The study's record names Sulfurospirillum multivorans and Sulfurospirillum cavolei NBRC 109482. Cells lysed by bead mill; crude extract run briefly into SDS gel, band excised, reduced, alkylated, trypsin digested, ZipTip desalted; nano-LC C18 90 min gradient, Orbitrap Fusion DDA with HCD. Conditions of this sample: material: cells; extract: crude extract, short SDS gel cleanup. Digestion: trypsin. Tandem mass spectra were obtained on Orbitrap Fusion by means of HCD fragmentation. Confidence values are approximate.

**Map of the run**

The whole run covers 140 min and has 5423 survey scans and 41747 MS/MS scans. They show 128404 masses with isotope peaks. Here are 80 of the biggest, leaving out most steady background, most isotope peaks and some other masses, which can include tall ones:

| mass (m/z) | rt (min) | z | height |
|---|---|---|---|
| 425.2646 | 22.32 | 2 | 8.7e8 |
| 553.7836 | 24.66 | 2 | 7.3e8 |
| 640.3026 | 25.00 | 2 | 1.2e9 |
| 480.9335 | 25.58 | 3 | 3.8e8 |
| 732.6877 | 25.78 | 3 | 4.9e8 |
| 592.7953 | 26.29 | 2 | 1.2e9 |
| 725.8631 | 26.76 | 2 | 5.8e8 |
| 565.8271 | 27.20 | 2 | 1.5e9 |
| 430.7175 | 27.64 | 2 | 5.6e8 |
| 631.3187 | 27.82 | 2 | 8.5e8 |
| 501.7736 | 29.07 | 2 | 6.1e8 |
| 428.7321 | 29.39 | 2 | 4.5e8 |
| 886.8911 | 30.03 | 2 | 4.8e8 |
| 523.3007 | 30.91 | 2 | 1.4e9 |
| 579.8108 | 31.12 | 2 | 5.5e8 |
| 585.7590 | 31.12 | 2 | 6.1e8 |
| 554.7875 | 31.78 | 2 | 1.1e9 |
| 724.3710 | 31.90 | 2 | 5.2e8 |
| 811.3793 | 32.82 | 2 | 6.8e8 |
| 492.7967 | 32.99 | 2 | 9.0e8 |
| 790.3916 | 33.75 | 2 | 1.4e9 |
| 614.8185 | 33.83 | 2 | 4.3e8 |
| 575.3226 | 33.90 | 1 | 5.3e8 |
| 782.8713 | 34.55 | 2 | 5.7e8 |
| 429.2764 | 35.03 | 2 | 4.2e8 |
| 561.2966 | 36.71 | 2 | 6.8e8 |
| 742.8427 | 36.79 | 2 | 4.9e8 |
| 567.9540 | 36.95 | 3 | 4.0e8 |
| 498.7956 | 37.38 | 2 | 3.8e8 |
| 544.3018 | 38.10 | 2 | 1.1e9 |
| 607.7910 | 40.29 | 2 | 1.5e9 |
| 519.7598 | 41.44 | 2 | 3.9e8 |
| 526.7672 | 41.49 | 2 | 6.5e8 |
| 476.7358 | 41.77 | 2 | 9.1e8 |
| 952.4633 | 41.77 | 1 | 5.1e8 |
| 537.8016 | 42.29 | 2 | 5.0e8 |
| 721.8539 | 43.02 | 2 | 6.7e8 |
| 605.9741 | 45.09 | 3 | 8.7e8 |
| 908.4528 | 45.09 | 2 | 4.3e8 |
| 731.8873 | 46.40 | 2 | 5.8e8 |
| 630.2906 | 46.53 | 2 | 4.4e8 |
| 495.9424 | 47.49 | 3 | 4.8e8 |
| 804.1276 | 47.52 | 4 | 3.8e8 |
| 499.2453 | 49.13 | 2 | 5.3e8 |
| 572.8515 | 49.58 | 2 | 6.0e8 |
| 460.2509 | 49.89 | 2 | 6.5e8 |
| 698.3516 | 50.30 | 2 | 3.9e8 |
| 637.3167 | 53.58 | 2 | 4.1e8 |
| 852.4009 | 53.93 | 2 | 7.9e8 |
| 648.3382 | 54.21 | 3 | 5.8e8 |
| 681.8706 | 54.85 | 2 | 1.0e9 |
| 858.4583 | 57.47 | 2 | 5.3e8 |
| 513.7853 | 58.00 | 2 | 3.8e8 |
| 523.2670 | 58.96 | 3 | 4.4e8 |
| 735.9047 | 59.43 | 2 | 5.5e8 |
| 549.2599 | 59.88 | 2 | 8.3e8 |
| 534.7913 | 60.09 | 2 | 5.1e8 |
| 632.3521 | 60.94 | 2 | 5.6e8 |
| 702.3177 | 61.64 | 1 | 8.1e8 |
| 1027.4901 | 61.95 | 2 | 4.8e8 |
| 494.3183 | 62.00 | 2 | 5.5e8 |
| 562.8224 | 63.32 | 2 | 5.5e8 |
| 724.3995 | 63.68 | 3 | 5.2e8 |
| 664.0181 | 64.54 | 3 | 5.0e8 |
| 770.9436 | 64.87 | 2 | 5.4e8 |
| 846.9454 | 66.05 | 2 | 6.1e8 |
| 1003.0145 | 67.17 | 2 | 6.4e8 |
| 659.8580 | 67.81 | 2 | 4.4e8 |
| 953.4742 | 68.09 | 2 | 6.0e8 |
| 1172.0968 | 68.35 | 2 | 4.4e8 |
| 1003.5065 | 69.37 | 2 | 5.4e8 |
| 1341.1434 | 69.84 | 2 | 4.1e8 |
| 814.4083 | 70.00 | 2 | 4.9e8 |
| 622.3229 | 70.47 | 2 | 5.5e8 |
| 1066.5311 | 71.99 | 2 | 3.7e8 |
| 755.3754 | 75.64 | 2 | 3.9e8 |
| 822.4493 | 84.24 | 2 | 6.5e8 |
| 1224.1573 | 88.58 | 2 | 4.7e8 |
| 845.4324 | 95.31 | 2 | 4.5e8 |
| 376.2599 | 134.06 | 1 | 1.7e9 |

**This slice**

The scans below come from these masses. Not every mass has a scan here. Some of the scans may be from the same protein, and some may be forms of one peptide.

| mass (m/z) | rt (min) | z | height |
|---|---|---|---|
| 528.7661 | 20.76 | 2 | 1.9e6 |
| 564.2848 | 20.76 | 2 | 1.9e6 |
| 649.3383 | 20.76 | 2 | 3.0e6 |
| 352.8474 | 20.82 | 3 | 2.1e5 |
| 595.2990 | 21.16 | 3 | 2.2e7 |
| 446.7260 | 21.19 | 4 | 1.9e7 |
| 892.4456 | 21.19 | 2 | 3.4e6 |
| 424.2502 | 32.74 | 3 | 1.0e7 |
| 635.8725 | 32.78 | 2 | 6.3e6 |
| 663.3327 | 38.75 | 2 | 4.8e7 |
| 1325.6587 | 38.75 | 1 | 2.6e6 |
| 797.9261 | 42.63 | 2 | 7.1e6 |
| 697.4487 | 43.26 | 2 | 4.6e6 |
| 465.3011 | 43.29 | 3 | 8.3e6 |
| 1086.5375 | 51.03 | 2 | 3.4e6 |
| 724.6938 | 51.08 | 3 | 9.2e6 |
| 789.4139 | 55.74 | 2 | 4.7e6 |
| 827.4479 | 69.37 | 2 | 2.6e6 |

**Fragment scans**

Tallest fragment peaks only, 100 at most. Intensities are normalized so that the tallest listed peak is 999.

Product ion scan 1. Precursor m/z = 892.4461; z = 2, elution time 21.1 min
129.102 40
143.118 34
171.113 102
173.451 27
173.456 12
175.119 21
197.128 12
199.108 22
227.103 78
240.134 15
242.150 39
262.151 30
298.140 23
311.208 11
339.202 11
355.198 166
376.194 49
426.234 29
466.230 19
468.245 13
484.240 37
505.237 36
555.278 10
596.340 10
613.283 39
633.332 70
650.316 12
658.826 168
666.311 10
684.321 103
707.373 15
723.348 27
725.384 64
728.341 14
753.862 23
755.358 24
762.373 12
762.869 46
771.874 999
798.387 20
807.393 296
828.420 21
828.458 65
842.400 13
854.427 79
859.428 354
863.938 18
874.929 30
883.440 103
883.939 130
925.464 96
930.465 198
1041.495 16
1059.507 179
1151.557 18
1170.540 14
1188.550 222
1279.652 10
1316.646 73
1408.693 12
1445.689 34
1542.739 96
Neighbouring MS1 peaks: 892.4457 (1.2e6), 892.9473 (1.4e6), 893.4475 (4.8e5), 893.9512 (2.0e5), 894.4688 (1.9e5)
Assignment: GLAPEKEEAPEKENSR
Estimated confidence: 99%
Protein: Small ribosomal subunit protein uS3 (rpsC, A0AA86APC0)
Matched peaks: 771.874: y13^2; 859.428: y7; 807.393: y14^2; 1188.550: y10; 930.465: y8; 1059.507: y9; 658.826: y11^2; 355.198: int. PEK; 883.939: p-NH3^2; 684.321: int. PEKEEA; 883.440: p-H2O^2; 171.113: b2; 1542.739: y13; 925.464: b9; 854.427: b8; 227.103: int. PE; 1316.646: y11; 633.332: y5; 725.384: b7; 376.194: y3; 762.869: y13-H2O^2; 613.283: int. PEKEE; 242.150: b3; 484.240: int. PEKE; 505.237: y4; 143.118: a2; 1445.689: y12; 262.151: y2; 426.234: int. APEK; 723.348: y12^2; 298.140: int. APE; 199.108: int. PE-CO; 175.119: y1; 798.387: y14-H2O^2; 1151.557: b11; 863.938: y15^2; 1041.495: y9-H2O; 707.373: b7-H2O; 1170.540: y10-H2O; 468.245: b5; 842.400: y7-NH3; 1408.693: b13; 650.316: y11-NH3^2; 762.373: y6; 339.202: b4; 311.208: a4; 596.340: b6; 1279.652: b12

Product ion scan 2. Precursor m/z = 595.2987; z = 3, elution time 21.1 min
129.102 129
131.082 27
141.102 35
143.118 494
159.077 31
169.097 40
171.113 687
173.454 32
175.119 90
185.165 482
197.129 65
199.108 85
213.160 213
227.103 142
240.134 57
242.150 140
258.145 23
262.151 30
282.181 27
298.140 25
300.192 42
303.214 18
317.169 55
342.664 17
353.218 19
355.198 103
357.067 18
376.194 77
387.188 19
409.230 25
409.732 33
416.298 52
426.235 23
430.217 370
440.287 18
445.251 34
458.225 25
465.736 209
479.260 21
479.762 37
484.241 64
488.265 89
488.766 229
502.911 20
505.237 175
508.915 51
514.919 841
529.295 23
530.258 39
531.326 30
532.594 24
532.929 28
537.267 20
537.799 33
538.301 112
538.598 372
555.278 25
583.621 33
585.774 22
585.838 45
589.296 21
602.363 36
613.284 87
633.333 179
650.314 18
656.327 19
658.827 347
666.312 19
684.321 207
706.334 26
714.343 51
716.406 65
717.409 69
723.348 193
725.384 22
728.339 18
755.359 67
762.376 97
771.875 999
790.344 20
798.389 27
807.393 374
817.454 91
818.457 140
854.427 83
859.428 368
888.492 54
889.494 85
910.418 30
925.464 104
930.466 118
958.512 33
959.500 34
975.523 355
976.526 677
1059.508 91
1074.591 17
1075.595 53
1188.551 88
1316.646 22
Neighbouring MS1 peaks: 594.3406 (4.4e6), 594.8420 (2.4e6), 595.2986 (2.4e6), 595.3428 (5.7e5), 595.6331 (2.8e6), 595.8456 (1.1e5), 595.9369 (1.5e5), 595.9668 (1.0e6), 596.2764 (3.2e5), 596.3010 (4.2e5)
The same neutral mass as scan 1, in a different charge state and at about the same time. Shared peaks include that scan's y8, y9, y10, y11, y11^2, y12^2, y13^2 and y14^2.
Assignment: GLAPEKEEAPEKENSR
Estimated confidence: 99%
Protein: Small ribosomal subunit protein uS3 (rpsC, A0AA86APC0)
Matched peaks: 771.875: y13^2; 514.919: y13^3; 171.113: b2; 143.118: a2; 807.393: y14^2; 538.598: y14^3; 430.217: y7^2; 859.428: y7; 658.827: y11^2; 465.736: y8^2; 684.321: int. PEKEEA; 723.348: y12^2; 633.333: y5; 505.237: y4; 227.103: int. PE; 242.150: b3; 930.466: y8; 925.464: b9; 355.198: int. PEK; 762.376: y6; 1059.508: y9; 175.119: y1; 1188.551: y10; 613.284: int. PEKEE; 199.108: int. PE-CO; 854.427: b8; 376.194: y3; 484.241: int. PEKE; 240.134: int. EK-H2O; 317.169: y5^2; 714.343: y12-H2O^2; 169.097: int. AP; 530.258: y9^2; 141.102: int. AP-CO; 262.151: y2; 798.389: y14-H2O^2; 282.181: int. LAP; 458.225: int. KEEA; 298.140: int. APE; 258.145: int. EK; 426.235: int. APEK; 1316.646: y11; 585.774: y10-H2O^2; 725.384: b7; 589.296: p-H2O^3; 387.188: int. EKE; 650.314: y11-NH3^2
Likely interfering peptide: IVSATNADIKR [z=2] - 213.160: b2; 300.192: b3; 303.214: y2; 416.298: y3; 531.326: y4; 602.363: y5; 716.406: y6; 817.454: y7; 888.492: y8; 975.523: y9; 1074.591: y10

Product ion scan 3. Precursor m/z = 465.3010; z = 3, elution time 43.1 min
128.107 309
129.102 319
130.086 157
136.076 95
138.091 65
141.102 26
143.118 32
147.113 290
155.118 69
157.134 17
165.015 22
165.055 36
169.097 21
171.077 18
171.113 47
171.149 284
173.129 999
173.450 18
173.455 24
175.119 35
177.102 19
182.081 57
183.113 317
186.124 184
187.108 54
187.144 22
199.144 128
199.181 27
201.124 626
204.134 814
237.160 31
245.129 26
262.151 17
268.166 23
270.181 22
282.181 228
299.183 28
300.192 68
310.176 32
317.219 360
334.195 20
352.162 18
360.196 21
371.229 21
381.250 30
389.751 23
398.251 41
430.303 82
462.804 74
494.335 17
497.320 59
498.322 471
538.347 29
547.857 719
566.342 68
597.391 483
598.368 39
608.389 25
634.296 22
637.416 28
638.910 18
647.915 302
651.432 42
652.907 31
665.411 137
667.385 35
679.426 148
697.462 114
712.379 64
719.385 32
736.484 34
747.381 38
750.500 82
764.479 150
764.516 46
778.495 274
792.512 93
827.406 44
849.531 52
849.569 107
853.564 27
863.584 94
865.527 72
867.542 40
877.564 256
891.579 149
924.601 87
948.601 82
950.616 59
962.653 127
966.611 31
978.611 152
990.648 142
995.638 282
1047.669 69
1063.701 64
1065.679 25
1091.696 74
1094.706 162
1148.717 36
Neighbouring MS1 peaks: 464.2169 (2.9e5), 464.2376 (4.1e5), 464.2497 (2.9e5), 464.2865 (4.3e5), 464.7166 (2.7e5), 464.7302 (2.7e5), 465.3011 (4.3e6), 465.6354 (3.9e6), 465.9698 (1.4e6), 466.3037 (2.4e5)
Assignment: VTVVAARPGIIIGK
Estimated confidence: 99%
Protein: Small ribosomal subunit protein uS3 (rpsC, A0AA86APC0)
Matched peaks: 173.129: a2; 204.134: y2; 547.857: y11^2; 201.124: b2; 597.391: y12^2; 498.322: y10^2; 317.219: y3; 129.102: y1-H2O; 183.113: b2-H2O; 647.915: y13^2; 147.113: y1; 171.149: int. VV-CO; 995.638: y10; 282.181: b3-H2O; 186.124: y2-H2O; 1094.706: y11; 130.086: y1-NH3; 978.611: y10-NH3; 679.426: b7-H2O; 199.144: int. VV; 697.462: y7; 924.601: y9; 430.303: y4; 462.804: y9^2; 300.192: b3; 187.108: y2-NH3; 171.113: int. VA; 398.251: int. VAAR; 143.118: int. VA-CO; 381.250: b4-H2O; 299.183: int. AAR; 853.564: y8; 268.166: int. PGI; 270.181: int. VVA; 371.229: int. TVVA; 638.910: y13-H2O^2; 494.335: int. PGIII
Likely interfering peptide: TDGRFGLY [z=2] - 182.081: y1; 634.296: b6; 712.379: y6; 747.381: b7; 827.406: y7

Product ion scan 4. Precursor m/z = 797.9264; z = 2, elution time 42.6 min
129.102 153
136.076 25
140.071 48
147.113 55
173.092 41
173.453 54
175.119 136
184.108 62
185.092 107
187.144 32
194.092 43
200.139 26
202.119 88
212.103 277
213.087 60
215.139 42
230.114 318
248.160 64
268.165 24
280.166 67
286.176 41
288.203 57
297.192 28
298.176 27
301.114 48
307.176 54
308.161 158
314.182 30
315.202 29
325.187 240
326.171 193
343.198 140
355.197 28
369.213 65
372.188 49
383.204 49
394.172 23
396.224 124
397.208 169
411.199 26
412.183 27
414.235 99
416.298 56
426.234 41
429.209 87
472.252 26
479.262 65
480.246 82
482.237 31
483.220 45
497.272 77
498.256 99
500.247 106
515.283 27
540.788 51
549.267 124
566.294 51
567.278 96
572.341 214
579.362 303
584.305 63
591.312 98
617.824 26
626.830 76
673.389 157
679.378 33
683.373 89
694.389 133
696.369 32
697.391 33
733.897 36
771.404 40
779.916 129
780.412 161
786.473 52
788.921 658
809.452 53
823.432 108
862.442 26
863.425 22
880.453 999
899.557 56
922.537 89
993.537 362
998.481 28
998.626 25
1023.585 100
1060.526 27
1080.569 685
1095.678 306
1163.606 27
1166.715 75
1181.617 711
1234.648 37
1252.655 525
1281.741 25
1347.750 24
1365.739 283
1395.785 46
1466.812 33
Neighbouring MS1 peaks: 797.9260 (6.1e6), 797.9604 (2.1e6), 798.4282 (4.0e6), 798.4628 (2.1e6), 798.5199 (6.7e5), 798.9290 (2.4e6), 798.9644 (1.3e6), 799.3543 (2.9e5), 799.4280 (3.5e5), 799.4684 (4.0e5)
Assignment: QTLATSIGEDYKIR
Estimated confidence: 99%
Protein: Small ribosomal subunit protein uS3 (rpsC, A0AA86APC0)
Matched peaks: 880.453: y7; 1181.617: y10; 1080.569: y9; 788.921: p-H2O^2; 1252.655: y11; 993.537: y8; 230.114: b2; 579.362: y4; 1365.739: y12; 212.103: b2-H2O; 325.187: b3-H2O; 326.171: b3-NH3; 397.208: b4-NH3; 343.198: b3; 175.119: y1; 694.389: y5; 396.224: b4-H2O; 823.432: y6; 498.256: b5-NH3; 414.235: b4; 591.312: y10^2; 683.373: y12^2; 202.119: a2; 497.272: y8^2; 626.830: y11^2; 584.305: b6-H2O; 213.087: b2-NH3; 288.203: y2; 416.298: y3; 540.788: y9^2; 215.139: int. TL; 173.092: int. AT; 286.176: int. TLA; 1234.648: y11-H2O; 733.897: y13^2; 697.391: b7-H2O; 187.144: int. TL-CO; 315.202: a3; 998.481: b10-H2O; 1163.606: y10-H2O; 515.283: b5; 617.824: y11-H2O^2; 862.442: y7-H2O; 136.076: immonium Y; 268.165: int. TLA-H2O; 863.425: y7-NH3
Likely interfering peptide: KANDAPVLITPNLTK [z=2] - 147.113: y1; 200.139: b2; 248.160: y2; 314.182: b3; 429.209: b4; 500.247: b5; 572.341: y5; 673.389: y6; 696.369: b7; 786.473: y7; 809.452: b8; 899.557: y8; 922.537: b9; 998.626: y9; 1023.585: b10; 1095.678: y10; 1166.715: y11; 1281.741: y12; 1395.785: y13

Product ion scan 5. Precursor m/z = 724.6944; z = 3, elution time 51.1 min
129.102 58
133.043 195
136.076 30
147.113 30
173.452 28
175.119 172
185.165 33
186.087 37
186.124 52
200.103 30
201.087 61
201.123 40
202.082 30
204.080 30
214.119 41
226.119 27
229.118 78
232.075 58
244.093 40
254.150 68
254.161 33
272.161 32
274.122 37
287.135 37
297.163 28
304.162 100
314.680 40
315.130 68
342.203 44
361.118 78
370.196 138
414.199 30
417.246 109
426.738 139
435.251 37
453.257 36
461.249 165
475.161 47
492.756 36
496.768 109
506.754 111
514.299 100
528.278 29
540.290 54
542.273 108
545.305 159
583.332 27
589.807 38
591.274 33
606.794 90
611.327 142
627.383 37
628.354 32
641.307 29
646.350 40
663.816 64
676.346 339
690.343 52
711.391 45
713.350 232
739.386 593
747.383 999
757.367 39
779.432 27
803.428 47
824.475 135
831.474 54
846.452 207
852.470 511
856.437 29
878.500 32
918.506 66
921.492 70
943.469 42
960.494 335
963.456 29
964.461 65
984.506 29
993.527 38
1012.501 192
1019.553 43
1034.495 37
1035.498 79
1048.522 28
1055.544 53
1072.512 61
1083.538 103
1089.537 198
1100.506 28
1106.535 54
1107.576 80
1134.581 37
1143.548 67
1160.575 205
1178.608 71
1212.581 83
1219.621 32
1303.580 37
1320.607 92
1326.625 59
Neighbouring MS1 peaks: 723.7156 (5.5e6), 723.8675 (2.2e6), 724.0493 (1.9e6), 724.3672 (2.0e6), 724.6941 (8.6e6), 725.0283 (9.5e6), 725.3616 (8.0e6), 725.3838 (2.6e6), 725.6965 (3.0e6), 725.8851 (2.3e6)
Assignment: RPQASAQLC[+57.0215]AENVAMQLER
Estimated confidence: 99%
Protein: Small ribosomal subunit protein uS3 (rpsC, A0AA86APC0)
Matched peaks: 747.383: y6; 739.386: b7; 852.470: b8; 676.346: y5; 960.494: y8; 713.350: b13^2; 846.452: y7; 1160.575: y10; 1089.537: y9; 133.043: immonium C(cam); 1012.501: b9; 175.119: y1; 545.305: y4; 611.327: b6; 426.738: b8^2; 370.196: b7^2; 824.475: a8; 506.754: b9^2; 417.246: y3; 542.273: b10^2; 1083.538: b10; 304.162: y2; 1320.607: y11; 606.794: b11^2; 1212.581: b11; 361.118: int. C[+57.0215]AE; 315.130: int. AEN; 1143.548: y10-NH3; 663.816: b12^2; 1072.512: y9-NH3; 201.087: int. AE; 1326.625: b12; 232.075: int. C[+57.0215]A; 540.290: b5; 1055.544: a10; 186.124: int. NV-CO; 475.161: int. C[+57.0215]AEN; 711.391: a7; 943.469: y8-NH3; 214.119: int. NV; 244.093: int. EN; 1303.580: y11-NH3; 435.251: b4-H2O; 287.135: y2-NH3; 274.122: int. LC[+57.0215]; 453.257: b4; 254.161: b2; 414.199: int. AENV; 204.080: int. C[+57.0215]A-CO; 200.103: int. QA; 984.506: a9; 528.278: y4-NH3; 297.163: b6-H2O^2; 583.332: a6; 226.119: int. PQ

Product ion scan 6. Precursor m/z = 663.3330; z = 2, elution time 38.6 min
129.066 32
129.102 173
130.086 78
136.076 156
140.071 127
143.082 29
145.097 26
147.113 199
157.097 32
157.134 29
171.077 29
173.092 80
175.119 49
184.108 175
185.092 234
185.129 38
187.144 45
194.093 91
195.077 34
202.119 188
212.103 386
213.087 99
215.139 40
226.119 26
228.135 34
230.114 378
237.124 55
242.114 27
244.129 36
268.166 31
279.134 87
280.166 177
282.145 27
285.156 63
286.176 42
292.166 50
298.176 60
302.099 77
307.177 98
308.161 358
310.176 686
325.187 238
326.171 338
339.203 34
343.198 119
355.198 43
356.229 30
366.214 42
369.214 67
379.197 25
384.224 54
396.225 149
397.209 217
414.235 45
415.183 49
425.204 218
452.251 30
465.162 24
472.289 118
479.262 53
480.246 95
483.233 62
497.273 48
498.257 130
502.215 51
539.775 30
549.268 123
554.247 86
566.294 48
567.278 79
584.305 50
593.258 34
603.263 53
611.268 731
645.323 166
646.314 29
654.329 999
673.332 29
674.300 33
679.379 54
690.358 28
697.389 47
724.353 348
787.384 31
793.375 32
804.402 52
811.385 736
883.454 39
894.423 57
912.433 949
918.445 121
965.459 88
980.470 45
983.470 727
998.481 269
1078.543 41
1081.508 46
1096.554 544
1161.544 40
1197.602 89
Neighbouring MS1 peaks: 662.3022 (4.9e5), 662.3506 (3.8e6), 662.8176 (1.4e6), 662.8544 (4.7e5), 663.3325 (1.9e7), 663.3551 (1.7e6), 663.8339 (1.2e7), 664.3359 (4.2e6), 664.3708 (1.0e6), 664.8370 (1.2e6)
Relative to scan 4, this peptide measures about 269.19 Da lighter. Shared peaks include scan 4's b2, b3 and b4. Moved by the same mass: scan 4's y3 to 147.113 (y1 here), y4 to 310.176 (y2 here), y5 to 425.204 (y3 here), y6 to 554.247 (y4 here), y7 to 611.268 (y5 here).
Assignment: QTLATSIGEDYK
Estimated confidence: 99%
Protein: Small ribosomal subunit protein uS3 (rpsC, A0AA86APC0)
Matched peaks: 654.329: p-H2O^2; 912.433: y8; 811.385: y7; 611.268: y5; 983.470: y9; 310.176: y2; 1096.554: y10; 212.103: b2-H2O; 230.114: b2; 724.353: y6; 326.171: b3-NH3; 998.481: b10-H2O; 325.187: b3-H2O; 425.204: y3; 397.209: b4-NH3; 147.113: y1; 202.119: a2; 129.102: y1-H2O; 136.076: immonium Y; 396.225: b4-H2O; 498.257: b5-NH3; 343.198: b3; 213.087: b2-NH3; 1197.602: y11; 965.459: y9-H2O; 554.247: y4; 173.092: int. AT; 130.086: y1-NH3; 302.099: int. GED; 483.233: y9-H2O^2; 894.423: y8-H2O; 584.305: b6-H2O; 292.166: y2-H2O; 415.183: int. IGED; 497.273: b5-H2O; 697.389: b7-H2O; 414.235: b4; 187.144: int. TL-CO; 286.176: int. TLA; 1078.543: y10-H2O; 215.139: int. TL; 1161.544: b11-H2O; 883.454: b9-H2O; 185.129: int. LA; 593.258: y5-H2O; 793.375: y7-H2O; 268.166: int. TLA-H2O; 539.775: y10-H2O^2; 157.134: int. LA-CO; 145.097: int. AT-CO; 465.162: int. GEDY

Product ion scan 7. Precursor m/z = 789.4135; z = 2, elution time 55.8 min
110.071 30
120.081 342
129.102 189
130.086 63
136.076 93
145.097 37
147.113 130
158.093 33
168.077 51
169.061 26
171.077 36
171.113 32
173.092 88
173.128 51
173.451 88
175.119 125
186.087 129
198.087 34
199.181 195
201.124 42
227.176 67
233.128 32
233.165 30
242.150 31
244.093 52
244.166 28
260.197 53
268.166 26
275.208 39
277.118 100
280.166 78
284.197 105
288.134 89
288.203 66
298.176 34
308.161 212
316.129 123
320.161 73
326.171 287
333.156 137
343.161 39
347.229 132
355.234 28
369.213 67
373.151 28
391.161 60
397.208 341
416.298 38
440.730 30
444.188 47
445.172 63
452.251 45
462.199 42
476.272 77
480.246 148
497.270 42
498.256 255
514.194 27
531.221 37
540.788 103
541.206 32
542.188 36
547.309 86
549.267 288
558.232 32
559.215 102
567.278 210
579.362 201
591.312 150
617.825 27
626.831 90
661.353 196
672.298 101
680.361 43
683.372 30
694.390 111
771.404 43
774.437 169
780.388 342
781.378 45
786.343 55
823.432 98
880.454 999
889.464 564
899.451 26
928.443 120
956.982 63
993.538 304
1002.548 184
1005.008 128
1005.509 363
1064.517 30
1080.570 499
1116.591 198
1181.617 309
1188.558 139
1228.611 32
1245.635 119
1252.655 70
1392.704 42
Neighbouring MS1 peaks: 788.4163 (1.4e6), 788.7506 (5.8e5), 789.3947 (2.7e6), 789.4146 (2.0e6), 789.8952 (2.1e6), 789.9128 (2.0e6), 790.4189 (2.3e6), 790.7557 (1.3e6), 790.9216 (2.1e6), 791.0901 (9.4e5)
Against scan 4, this peptide measures about 17.03 Da lighter. Shared peaks include that scan's y8^2, y9, y9^2, y10, y10^2, y11, y11^2 and y12^2. Shifted by that mass: that scan's b3 to 326.171, b4 to 397.208, b5 to 498.256.
Assignment: [-17.0265]-QTLATSIGEDYKIR
Estimated confidence: 99%
Protein: Small ribosomal subunit protein uS3 (rpsC, A0AA86APC0)
Matched peaks: 880.454: y7; 1080.570: y9; 397.208: b4; 1181.617: y10; 993.538: y8; 326.171: b3; 498.256: b5; 308.161: b3-H2O; 567.278: b6-H2O; 579.362: y4; 591.312: y10^2; 480.246: b5-H2O; 175.119: y1; 694.390: y5; 540.788: y9^2; 823.432: y6; 136.076: immonium Y; 626.831: y11^2; 173.092: int. AT; 1252.655: y11; 369.213: a4; 288.203: y2; 173.128: int. SI-CO; 680.361: b7-H2O; 201.124: int. SI; 497.270: y8^2; 416.298: y3; 145.097: int. AT-CO; 298.176: a3; 158.093: y1-NH3; 171.113: int. IG; 683.372: y12^2; 440.730: y7^2; 617.825: y11-H2O^2
Likely interfering peptide: QGFENIDINAESLK [z=2] - 147.113: y1; 186.087: b2; 260.197: y2; 333.156: b3; 347.229: y3; 462.199: b4; 476.272: y4; 547.309: y5; 661.353: y6; 774.437: y7; 889.464: y8; 1002.548: y9; 1116.591: y10; 1245.635: y11; 1392.704: y12

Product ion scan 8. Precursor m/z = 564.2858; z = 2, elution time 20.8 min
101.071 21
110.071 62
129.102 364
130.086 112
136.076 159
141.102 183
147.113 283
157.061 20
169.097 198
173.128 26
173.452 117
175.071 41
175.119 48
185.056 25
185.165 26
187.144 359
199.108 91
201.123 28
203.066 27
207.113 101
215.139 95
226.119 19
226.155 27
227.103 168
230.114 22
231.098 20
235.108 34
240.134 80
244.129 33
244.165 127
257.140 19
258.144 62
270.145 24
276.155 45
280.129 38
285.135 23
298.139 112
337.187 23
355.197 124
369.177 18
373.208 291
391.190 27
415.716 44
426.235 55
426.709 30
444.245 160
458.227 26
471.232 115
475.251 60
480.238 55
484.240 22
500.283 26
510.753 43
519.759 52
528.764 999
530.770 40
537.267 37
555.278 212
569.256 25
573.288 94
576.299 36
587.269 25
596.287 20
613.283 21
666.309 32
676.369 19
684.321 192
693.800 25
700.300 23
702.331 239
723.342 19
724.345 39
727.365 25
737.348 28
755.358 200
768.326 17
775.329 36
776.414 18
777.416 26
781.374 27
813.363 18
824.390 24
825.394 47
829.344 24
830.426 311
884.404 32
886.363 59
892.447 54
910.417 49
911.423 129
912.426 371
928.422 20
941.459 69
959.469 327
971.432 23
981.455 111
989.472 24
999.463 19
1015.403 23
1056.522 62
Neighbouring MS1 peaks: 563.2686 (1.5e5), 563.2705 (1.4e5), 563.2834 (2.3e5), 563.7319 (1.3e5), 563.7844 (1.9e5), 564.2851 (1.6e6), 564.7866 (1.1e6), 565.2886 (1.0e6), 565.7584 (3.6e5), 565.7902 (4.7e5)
Assignment: APEKEEAPEK
Estimated confidence: 99%
Protein: Small ribosomal subunit protein uS3 (rpsC, A0AA86APC0)
Matched peaks: 528.764: y9^2; 129.102: y1-H2O; 959.469: y8; 830.426: y7; 373.208: y3; 147.113: y1; 702.331: y6; 555.278: b5; 755.358: b7; 169.097: b2; 684.321: b6; 141.102: a2; 227.103: int. PE; 444.245: y4; 355.197: y3-H2O; 471.232: y8-H2O^2; 130.086: y1-NH3; 298.139: b3; 981.455: b9; 573.288: y5; 199.108: int. PE-CO; 941.459: y8-H2O; 258.144: y2-H2O; 1056.522: y9; 426.235: b4; 480.238: y8^2; 519.759: y9-H2O^2; 276.155: y2; 415.716: y7^2; 280.129: b3-H2O; 537.267: b5-H2O; 666.309: b6-H2O; 426.709: b8^2; 737.348: b7-H2O; 458.227: int. KEEA; 727.365: a7; 270.145: a3; 484.240: int. PEKE; 613.283: int. PEKEE; 369.177: b7-H2O^2

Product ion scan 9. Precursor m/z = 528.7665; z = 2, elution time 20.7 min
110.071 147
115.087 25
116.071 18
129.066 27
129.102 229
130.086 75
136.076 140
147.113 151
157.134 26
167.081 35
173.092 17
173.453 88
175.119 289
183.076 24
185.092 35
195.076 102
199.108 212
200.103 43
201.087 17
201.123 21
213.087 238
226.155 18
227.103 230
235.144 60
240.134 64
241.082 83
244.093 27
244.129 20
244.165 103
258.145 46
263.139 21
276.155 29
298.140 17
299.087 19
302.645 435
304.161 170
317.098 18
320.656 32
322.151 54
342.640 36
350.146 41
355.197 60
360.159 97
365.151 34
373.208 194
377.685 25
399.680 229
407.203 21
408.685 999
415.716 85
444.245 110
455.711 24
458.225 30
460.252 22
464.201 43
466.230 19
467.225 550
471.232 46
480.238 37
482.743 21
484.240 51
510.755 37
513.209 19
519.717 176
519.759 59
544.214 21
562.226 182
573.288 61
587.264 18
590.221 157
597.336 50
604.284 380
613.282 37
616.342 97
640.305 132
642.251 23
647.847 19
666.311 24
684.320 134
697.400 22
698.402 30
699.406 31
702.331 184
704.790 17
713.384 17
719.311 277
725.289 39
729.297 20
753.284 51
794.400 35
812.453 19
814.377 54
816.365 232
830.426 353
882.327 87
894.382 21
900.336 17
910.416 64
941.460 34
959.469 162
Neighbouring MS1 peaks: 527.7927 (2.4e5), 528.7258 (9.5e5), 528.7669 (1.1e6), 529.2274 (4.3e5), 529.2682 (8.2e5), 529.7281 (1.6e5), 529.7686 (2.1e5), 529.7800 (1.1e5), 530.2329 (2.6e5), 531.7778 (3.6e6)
Against scan 8, this peptide measures about 71.04 Da lighter. The two peak together, so the shorter may have broken off the longer in the ion source. The peaks in common include that scan's y3, y4, y5, y6, y7, y7^2, y8 and y8^2. Shifted by that mass: scan 8's b3 to 227.103 (b2 here), b4 to 355.197 (b3 here), b5 to 484.240 (b4 here), b6 to 613.282 (b5 here), b7 to 684.320 (b6 here).
Assignment: PEKEEAPEK
Estimated confidence: 99%
Protein: Small ribosomal subunit protein uS3 (rpsC, A0AA86APC0)
Matched peaks: 830.426: y7; 227.103: b2; 129.102: y1-H2O; 199.108: a2; 373.208: y3; 702.331: y6; 959.469: y8; 147.113: y1; 684.320: b6; 444.245: y4; 415.716: y7^2; 130.086: y1-NH3; 910.416: b8; 573.288: y5; 355.197: b3; 519.759: p-H2O^2; 484.240: b4; 471.232: y8-H2O^2; 258.145: y2-H2O; 613.282: b5; 480.238: y8^2; 941.460: y8-H2O; 458.225: int. KEEA; 276.155: y2; 666.311: b6-H2O; 455.711: b8^2; 407.203: y7-NH3^2; 466.230: b4-H2O; 298.140: b5-H2O^2

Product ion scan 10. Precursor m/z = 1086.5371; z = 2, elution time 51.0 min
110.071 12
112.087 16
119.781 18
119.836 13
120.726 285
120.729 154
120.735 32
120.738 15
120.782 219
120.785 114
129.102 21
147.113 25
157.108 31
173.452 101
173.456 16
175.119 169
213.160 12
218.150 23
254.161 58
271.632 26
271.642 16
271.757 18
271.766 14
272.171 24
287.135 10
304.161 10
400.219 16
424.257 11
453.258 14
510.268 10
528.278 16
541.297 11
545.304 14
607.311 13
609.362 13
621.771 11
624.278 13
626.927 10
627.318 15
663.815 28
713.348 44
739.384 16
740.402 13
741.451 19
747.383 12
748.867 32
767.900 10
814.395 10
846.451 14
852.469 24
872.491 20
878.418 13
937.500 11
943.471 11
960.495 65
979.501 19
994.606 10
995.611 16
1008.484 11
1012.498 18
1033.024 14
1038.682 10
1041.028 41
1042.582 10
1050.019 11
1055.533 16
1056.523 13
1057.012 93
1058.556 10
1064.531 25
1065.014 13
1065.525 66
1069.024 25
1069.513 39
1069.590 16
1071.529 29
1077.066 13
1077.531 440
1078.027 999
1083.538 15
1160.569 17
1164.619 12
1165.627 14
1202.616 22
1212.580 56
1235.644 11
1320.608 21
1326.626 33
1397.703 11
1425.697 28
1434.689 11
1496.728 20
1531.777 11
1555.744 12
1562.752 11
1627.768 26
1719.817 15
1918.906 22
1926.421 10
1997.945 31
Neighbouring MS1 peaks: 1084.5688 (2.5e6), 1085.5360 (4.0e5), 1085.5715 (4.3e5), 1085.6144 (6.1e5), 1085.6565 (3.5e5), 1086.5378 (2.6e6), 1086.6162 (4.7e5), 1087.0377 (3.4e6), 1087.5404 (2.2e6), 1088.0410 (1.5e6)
The same neutral mass as scan 5, at another charge and at about the same time. Recurring here: that scan's y1, y2, y4, y6, y7, y8, y10 and y11.
Assignment: RPQASAQLC[+57.0215]AENVAMQLER
Estimated confidence: 99%
Protein: Small ribosomal subunit protein uS3 (rpsC, A0AA86APC0)
Matched peaks: 1078.027: p-NH3^2; 1077.531: p-H2O^2; 175.119: y1; 1065.525: b10-H2O; 960.495: y8; 254.161: b2; 1212.580: b11; 713.348: b13^2; 1326.626: b12; 748.867: b14^2; 157.108: y1-H2O; 1997.945: b18; 1071.529: y9-H2O; 1425.697: b13; 663.815: b12^2; 1627.768: b15; 852.469: b8; 1918.906: y17; 1320.608: y11; 1496.728: b14; 1012.498: b9; 1160.569: y10; 112.087: immonium R-NH3; 400.219: y3-NH3; 739.384: b7; 528.278: y4-NH3; 1719.817: y15; 1083.538: b10; 846.451: y7; 453.258: b4; 545.304: y4; 878.418: b16^2; 747.383: y6; 1008.484: y18^2; 1397.703: a13; 943.471: y8-NH3; 814.395: b15^2; 304.161: y2; 287.135: y2-NH3

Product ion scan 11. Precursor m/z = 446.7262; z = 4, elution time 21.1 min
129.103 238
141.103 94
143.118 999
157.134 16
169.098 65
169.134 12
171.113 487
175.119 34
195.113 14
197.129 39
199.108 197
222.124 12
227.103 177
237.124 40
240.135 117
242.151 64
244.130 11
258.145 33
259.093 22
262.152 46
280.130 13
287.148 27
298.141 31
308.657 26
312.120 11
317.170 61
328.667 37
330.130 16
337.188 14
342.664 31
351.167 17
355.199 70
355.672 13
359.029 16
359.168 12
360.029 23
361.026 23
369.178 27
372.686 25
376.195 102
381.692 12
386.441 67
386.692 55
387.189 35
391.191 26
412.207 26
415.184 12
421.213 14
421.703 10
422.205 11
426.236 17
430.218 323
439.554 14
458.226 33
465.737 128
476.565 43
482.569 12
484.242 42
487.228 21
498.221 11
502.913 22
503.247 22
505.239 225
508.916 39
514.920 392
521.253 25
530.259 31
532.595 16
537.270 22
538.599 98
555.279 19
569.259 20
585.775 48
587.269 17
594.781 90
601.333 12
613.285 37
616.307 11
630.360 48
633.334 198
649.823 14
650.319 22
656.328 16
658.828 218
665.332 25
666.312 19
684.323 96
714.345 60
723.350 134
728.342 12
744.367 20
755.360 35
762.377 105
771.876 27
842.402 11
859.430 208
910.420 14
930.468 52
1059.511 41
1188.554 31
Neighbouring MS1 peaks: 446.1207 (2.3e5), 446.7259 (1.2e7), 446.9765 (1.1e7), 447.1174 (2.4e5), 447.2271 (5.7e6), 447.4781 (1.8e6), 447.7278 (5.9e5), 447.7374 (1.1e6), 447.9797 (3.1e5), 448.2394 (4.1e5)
Same neutral mass as scan 2, in a different charge state and at about the same time. The peaks in common include scan 2's y9, y9^2, y10, y11^2, y12^2, y13^2, y13^3 and y14^3.
Assignment: GLAPEKEEAPEKENSR
Estimated confidence: 99%
Protein: Small ribosomal subunit protein uS3 (rpsC, A0AA86APC0)
Matched peaks: 143.118: a2; 171.113: b2; 514.920: y13^3; 430.218: y7^2; 505.239: y4; 658.828: y11^2; 859.430: y7; 633.334: y5; 199.108: int. PE-CO; 227.103: int. PE; 723.350: y12^2; 465.737: y8^2; 240.135: int. EK-H2O; 762.377: y6; 376.195: y3; 538.599: y14^3; 684.323: int. PEKEEA; 141.103: int. AP-CO; 594.781: y10^2; 355.199: int. PEK; 386.441: y13^4; 169.098: int. AP; 242.151: b3; 317.170: y5^2; 714.345: y12-H2O^2; 386.692: y13^4 isotope; 930.468: y8; 585.775: y10-H2O^2; 262.152: y2; 484.242: int. PEKE; 1059.511: y9; 613.285: int. PEKEE; 387.189: int. EKE; 175.119: y1; 458.226: int. KEEA; 258.145: int. EK; 1188.554: y10; 530.259: y9^2; 298.141: int. APE; 771.876: y13^2; 369.178: int. EKE-H2O; 287.148: y7^3; 308.657: y5-NH3^2; 521.253: y9-H2O^2; 372.686: y6-H2O^2; 650.319: y11-NH3^2; 503.247: b10-NH3^2; 259.093: int. EE; 487.228: y4-H2O; 744.367: y6-H2O; 426.236: int. APEK; 330.130: int. EEA; 421.213: y7-H2O^2; 439.554: y11^3; 649.823: y11-H2O^2; 337.188: int. PEK-H2O; 280.130: int. APE-H2O; 359.168: y3-NH3; 482.569: y12^3; 381.692: y6^2; 422.205: y7-NH3^2 isotope; 312.120: int. EEA-H2O; 842.402: y7-NH3; 616.307: y5-NH3; 421.703: y7-NH3^2

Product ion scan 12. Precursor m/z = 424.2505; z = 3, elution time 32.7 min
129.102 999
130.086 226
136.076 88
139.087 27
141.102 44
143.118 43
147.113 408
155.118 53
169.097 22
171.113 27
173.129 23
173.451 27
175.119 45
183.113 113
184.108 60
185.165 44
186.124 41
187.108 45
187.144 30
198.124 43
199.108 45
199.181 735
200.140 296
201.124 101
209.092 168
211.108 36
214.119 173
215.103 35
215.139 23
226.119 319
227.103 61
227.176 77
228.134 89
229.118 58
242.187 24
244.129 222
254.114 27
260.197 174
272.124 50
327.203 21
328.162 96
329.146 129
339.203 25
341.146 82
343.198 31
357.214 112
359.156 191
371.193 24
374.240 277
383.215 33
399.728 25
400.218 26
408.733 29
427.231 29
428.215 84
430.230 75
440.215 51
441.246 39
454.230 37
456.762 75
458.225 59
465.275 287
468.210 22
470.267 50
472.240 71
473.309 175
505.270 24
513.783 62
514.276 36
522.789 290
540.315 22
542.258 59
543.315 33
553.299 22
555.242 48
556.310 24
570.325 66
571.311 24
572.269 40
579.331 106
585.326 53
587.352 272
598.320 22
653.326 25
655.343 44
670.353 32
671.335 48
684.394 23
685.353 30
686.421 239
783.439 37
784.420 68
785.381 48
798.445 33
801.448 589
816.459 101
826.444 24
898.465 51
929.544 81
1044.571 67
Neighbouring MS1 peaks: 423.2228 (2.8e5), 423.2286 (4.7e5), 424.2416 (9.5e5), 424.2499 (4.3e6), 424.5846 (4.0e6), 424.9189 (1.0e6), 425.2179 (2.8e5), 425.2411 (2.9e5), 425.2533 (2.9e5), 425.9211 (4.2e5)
Assignment: LIDKDVNVNIK
Estimated confidence: 99%
Protein: Small ribosomal subunit protein uS3 (rpsC, A0AA86APC0)
Matched peaks: 129.102: y1-H2O; 199.181: a2; 801.448: y7; 147.113: y1; 200.140: int. NI-CO; 522.789: y9^2; 465.275: y8^2; 374.240: y3; 587.352: y5; 686.421: y6; 130.086: y1-NH3; 244.129: int. DK; 359.156: int. DKD; 473.309: y4; 260.197: y2; 214.119: int. VN; 329.146: int. DVN; 357.214: y3-NH3; 579.331: y10^2; 201.124: int. ID-CO; 328.162: int. NVN; 228.134: int. NI; 428.215: int. DVNV; 929.544: y8; 227.176: b2; 456.762: y8-NH3^2; 472.240: int. IDKD; 784.420: y7-NH3; 1044.571: y9; 570.325: y5-NH3; 513.783: y9-H2O^2; 458.225: int. DKDV; 229.118: int. ID; 585.326: b5; 187.108: int. DV-CO; 186.124: int. VN-CO; 441.246: int. NVNI; 783.439: y7-H2O; 514.276: y9-NH3^2; 215.103: int. DV; 798.445: b7; 343.198: int. KDV; 427.231: int. VNVN; 242.187: y2-H2O; 684.394: b6; 327.203: int. VNI

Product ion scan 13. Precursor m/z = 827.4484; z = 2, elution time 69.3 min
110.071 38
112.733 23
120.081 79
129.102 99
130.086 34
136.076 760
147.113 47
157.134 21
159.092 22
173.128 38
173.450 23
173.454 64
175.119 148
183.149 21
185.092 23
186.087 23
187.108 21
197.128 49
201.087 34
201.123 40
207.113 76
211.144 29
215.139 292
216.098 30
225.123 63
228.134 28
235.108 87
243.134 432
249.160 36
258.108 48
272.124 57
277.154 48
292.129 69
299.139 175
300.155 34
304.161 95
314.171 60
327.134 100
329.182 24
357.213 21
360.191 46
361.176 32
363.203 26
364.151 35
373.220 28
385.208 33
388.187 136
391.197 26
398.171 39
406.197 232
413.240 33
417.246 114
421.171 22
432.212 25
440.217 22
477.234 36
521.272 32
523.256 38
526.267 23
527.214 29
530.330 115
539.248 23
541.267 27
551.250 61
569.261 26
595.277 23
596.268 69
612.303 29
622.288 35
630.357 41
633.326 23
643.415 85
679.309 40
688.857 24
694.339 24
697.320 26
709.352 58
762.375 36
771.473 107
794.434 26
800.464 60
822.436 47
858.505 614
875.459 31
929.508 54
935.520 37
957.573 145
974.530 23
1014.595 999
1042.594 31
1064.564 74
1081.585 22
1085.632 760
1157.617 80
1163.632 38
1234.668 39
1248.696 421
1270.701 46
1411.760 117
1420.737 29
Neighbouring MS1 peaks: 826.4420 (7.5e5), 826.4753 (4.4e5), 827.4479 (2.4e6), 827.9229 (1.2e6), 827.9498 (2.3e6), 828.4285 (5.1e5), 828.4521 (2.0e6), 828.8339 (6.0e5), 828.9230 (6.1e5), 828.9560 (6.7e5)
Assignment: ELYYAGVSQILIER
Estimated confidence: 99%
Protein: Small ribosomal subunit protein uS3 (rpsC, A0AA86APC0)
Matched peaks: 1014.595: y9; 136.076: immonium Y; 1085.632: y10; 858.505: y7; 243.134: b2; 1248.696: y11; 215.139: a2; 406.197: b3; 299.139: int. YY-CO; 175.119: y1; 957.573: y8; 388.187: b3-H2O; 1411.760: y12; 530.330: y4; 417.246: y3; 771.473: y6; 327.134: int. YY; 304.161: y2; 643.415: y5; 225.123: b2-H2O; 551.250: b4-H2O; 277.154: int. LY; 679.309: b6-H2O; 398.171: int. YYA; 249.160: int. LY-CO; 622.288: b5-H2O; 216.098: int. SQ; 228.134: int. AGV; 541.267: a4; 697.320: b6; 391.197: int. YAGV; 569.261: b4; 329.182: int. SQI; 440.217: int. LYY; 187.108: int. VS
Likely interfering peptide: YAGEAVELIIGDYNK [z=2] - 147.113: y1; 235.108: b2; 292.129: b3; 421.171: b4; 539.248: y4; 596.268: y5; 709.352: y6; 822.436: y7; 935.520: y8; 1064.564: y9; 1163.632: y10; 1234.668: y11; 1420.737: y13

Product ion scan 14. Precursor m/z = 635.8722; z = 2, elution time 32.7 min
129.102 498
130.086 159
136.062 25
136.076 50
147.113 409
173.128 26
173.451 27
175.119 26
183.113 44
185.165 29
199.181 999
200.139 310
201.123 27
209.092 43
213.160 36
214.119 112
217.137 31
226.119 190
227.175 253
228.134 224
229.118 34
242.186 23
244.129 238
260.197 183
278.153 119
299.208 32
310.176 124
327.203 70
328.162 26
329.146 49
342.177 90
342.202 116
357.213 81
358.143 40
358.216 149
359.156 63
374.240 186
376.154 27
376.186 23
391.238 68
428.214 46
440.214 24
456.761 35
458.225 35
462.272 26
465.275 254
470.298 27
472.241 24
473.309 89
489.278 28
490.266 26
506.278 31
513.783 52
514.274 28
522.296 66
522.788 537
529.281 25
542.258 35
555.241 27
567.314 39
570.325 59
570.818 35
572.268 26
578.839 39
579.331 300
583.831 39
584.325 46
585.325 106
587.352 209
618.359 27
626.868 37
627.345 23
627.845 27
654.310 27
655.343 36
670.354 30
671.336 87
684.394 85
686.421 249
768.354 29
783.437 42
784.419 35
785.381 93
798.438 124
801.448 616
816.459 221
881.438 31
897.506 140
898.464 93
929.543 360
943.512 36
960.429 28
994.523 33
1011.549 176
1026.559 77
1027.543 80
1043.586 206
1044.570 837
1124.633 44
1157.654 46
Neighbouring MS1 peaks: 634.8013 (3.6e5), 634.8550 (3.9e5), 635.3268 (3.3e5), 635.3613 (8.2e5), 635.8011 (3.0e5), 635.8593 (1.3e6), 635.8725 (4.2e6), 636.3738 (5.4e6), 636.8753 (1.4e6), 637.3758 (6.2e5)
The same neutral mass as scan 12, at another charge and at about the same time. Shared peaks include that scan's y5, y6, y7, y8, y8^2, y9, y9^2 and y10^2.
Assignment: LIDKDVNVNIK
Estimated confidence: 99%
Protein: Small ribosomal subunit protein uS3 (rpsC, A0AA86APC0)
Matched peaks: 199.181: a2; 1044.570: y9; 801.448: y7; 522.788: y9^2; 129.102: y1-H2O; 147.113: y1; 929.543: y8; 200.139: int. NI-CO; 579.331: y10^2; 465.275: y8^2; 227.175: b2; 686.421: y6; 244.129: int. DK; 228.134: int. NI; 587.352: y5; 374.240: y3; 260.197: y2; 1011.549: b9; 130.086: y1-NH3; 897.506: b8; 798.438: b7; 342.202: b3; 214.119: int. VN; 585.325: b5; 473.309: y4; 684.394: b6; 357.213: y3-NH3; 1027.543: y9-NH3; 1026.559: y9-H2O; 327.203: int. VNI; 359.156: int. DKD; 570.325: y5-NH3; 513.783: y9-H2O^2; 329.146: int. DVN; 428.214: int. DVNV; 1157.654: y10; 1124.633: b10; 783.437: y7-H2O; 567.314: b5-H2O; 626.868: p-H2O^2; 456.761: y8-NH3^2; 458.225: int. DKDV; 570.818: y10-NH3^2; 784.419: y7-NH3; 229.118: int. ID; 994.523: b9-NH3; 506.278: b9^2; 514.274: y9-NH3^2; 201.123: int. ID-CO; 470.298: b4; 328.162: int. NVN; 472.241: int. IDKD; 242.186: y2-H2O

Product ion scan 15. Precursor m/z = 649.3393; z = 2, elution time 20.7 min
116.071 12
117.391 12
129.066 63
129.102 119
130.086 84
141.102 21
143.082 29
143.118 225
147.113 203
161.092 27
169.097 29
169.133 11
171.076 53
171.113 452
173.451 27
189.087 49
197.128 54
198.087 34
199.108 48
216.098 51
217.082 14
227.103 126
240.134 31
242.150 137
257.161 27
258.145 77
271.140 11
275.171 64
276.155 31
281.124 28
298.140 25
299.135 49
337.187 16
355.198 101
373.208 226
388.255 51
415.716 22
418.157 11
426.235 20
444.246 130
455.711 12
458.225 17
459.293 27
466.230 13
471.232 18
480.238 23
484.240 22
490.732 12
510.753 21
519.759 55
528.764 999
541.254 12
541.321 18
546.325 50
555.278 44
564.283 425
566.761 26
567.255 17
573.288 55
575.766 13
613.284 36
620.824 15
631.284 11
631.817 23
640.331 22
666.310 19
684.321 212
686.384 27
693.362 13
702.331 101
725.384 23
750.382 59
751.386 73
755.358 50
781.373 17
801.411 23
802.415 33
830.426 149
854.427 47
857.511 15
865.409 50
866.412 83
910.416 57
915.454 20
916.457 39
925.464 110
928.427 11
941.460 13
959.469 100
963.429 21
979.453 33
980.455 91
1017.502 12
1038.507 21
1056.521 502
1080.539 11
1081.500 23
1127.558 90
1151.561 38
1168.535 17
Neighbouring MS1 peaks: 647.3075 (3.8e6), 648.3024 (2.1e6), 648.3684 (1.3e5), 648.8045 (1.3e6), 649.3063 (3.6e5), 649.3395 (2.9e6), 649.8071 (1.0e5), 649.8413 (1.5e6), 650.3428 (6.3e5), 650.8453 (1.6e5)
Relative to scan 8, the neutral mass is about 170.11 Da heavier. The two peak together, so the shorter may have broken off the longer in the ion source. The peaks in common include that scan's y5, y6, y7, y7^2, y8, y8^2, y9 and y9^2. Moved by the same mass: that scan's b5 to 725.384 (b7 here), b6 to 854.427 (b8 here), b7 to 925.464 (b9 here), b9 to 1151.561 (b11 here).
Assignment: GLAPEKEEAPEK
Estimated confidence: 90%
Protein: Small ribosomal subunit protein uS3 (rpsC, A0AA86APC0)
Matched peaks: 528.764: y9^2; 1056.521: y9; 171.113: b2; 564.283: y10^2; 373.208: y3; 143.118: a2; 684.321: y6-H2O; 147.113: y1; 830.426: y7; 242.150: b3; 444.246: y4; 227.103: int. PE; 129.102: y1-H2O; 925.464: b9; 702.331: y6; 355.198: y3-H2O; 959.469: y8; 1127.558: y10; 130.086: y1-NH3; 258.145: y2-H2O; 573.288: y5; 519.759: y9-H2O^2; 199.108: int. PE-CO; 854.427: b8; 555.278: y5-H2O; 1151.561: b11; 613.284: int. PEKEE; 276.155: y2; 169.097: int. AP; 298.140: int. APE; 480.238: y8^2; 725.384: b7; 640.331: p-H2O^2; 415.716: y7^2; 484.240: int. PEKE; 1038.507: y9-H2O; 141.102: int. AP-CO; 426.235: y4-H2O; 471.232: y8-H2O^2; 458.225: int. KEEA; 620.824: y11^2; 941.460: y8-H2O
Likely interfering peptide: GASTNDGM[+15.9949]SALQK [z=2] - 129.066: b2; 216.098: b3; 275.171: y2; 388.255: y3; 459.293: y4; 546.325: y5; 693.362: y6; 750.382: y7; 865.409: y8; 979.453: y9

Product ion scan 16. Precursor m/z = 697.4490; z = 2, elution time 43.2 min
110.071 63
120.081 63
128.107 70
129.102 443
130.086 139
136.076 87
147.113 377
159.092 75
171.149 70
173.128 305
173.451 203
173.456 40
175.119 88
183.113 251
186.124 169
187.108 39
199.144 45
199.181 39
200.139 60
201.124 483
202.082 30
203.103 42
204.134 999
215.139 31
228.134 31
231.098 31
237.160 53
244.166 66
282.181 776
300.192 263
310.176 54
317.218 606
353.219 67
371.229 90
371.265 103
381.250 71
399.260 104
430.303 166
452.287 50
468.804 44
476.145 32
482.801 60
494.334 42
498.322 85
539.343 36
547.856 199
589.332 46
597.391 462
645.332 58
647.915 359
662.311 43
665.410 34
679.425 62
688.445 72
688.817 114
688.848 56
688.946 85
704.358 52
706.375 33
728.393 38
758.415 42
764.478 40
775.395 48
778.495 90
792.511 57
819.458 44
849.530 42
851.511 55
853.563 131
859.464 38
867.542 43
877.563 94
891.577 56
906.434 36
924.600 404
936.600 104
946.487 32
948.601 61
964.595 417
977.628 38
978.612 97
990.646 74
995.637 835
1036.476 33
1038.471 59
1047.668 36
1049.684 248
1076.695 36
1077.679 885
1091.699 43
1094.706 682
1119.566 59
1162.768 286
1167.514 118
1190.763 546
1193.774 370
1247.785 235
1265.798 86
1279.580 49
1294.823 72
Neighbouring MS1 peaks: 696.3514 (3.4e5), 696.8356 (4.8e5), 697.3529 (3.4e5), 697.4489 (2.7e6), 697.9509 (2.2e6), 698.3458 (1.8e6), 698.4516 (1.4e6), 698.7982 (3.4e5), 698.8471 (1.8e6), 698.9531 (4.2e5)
Same neutral mass as scan 3, at another charge and at about the same time. Shared peaks include scan 3's y8, y9, y10, y10^2, y11, y11^2, y12^2 and y13^2.
Assignment: VTVVAARPGIIIGK
Estimated confidence: 99%
Protein: Small ribosomal subunit protein uS3 (rpsC, A0AA86APC0)
Matched peaks: 204.134: y2; 1077.679: b11; 995.637: y10; 282.181: b3-H2O; 1094.706: y11; 317.218: y3; 1190.763: b12; 201.124: b2; 597.391: y12^2; 129.102: y1-H2O; 964.595: b10; 924.600: y9; 147.113: y1; 1193.774: y12; 647.915: y13^2; 173.128: a2; 1162.768: a12; 300.192: b3; 183.113: b2-H2O; 1049.684: a11; 1247.785: b13; 547.856: y11^2; 186.124: y2-H2O; 430.303: y4; 130.086: y1-NH3; 853.563: y8; 936.600: a10; 399.260: b4; 371.265: a4; 978.612: y10-NH3; 371.229: int. TVVA; 688.946: p-H2O^2 isotope; 498.322: y10^2; 1294.823: y13; 688.445: p-H2O^2; 381.250: b4-H2O; 171.149: int. VV-CO; 679.425: b7-H2O; 482.801: b10^2; 851.511: b9; 452.287: b5-H2O; 199.144: int. VV; 494.334: int. PGIII; 187.108: y2-NH3; 539.343: b11^2

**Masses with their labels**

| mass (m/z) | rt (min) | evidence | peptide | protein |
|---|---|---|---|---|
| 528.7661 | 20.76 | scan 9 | PEKEEAPEK | rpsC |
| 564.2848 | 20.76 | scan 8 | APEKEEAPEK | rpsC |
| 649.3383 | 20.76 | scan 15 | GLAPEKEEAPEK | rpsC |
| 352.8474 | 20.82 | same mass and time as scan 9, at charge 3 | PEKEEAPEK | rpsC |
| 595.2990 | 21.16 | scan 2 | GLAPEKEEAPEKENSR | rpsC |
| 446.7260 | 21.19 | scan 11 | GLAPEKEEAPEKENSR | rpsC |
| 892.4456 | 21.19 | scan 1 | GLAPEKEEAPEKENSR | rpsC |
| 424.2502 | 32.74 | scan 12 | LIDKDVNVNIK | rpsC |
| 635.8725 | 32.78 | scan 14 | LIDKDVNVNIK | rpsC |
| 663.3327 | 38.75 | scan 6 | QTLATSIGEDYK | rpsC |
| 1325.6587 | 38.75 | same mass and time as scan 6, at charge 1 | QTLATSIGEDYK | rpsC |
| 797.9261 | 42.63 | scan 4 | QTLATSIGEDYKIR | rpsC |
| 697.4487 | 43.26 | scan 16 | VTVVAARPGIIIGK | rpsC |
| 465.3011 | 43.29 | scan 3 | VTVVAARPGIIIGK | rpsC |
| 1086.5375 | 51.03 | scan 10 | RPQASAQLC[+57.0215]AENVAMQLER | rpsC |
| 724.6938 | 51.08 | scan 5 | RPQASAQLC[+57.0215]AENVAMQLER | rpsC |
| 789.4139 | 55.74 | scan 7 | [-17.0265]-QTLATSIGEDYKIR | rpsC |
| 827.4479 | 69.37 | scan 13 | ELYYAGVSQILIER | rpsC |

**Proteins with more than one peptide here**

- Scans 1, 2, 3, 4, 5, 6, 7, 8, 9, 10, 11, 12, 13, 14, 15 and 16: 10 peptides of Small ribosomal subunit protein uS3 (rpsC, A0AA86APC0). These scans cover residues 27-40, 46-59, 66-79, 94-104, 108-126 and 211-226 of its 237 residues.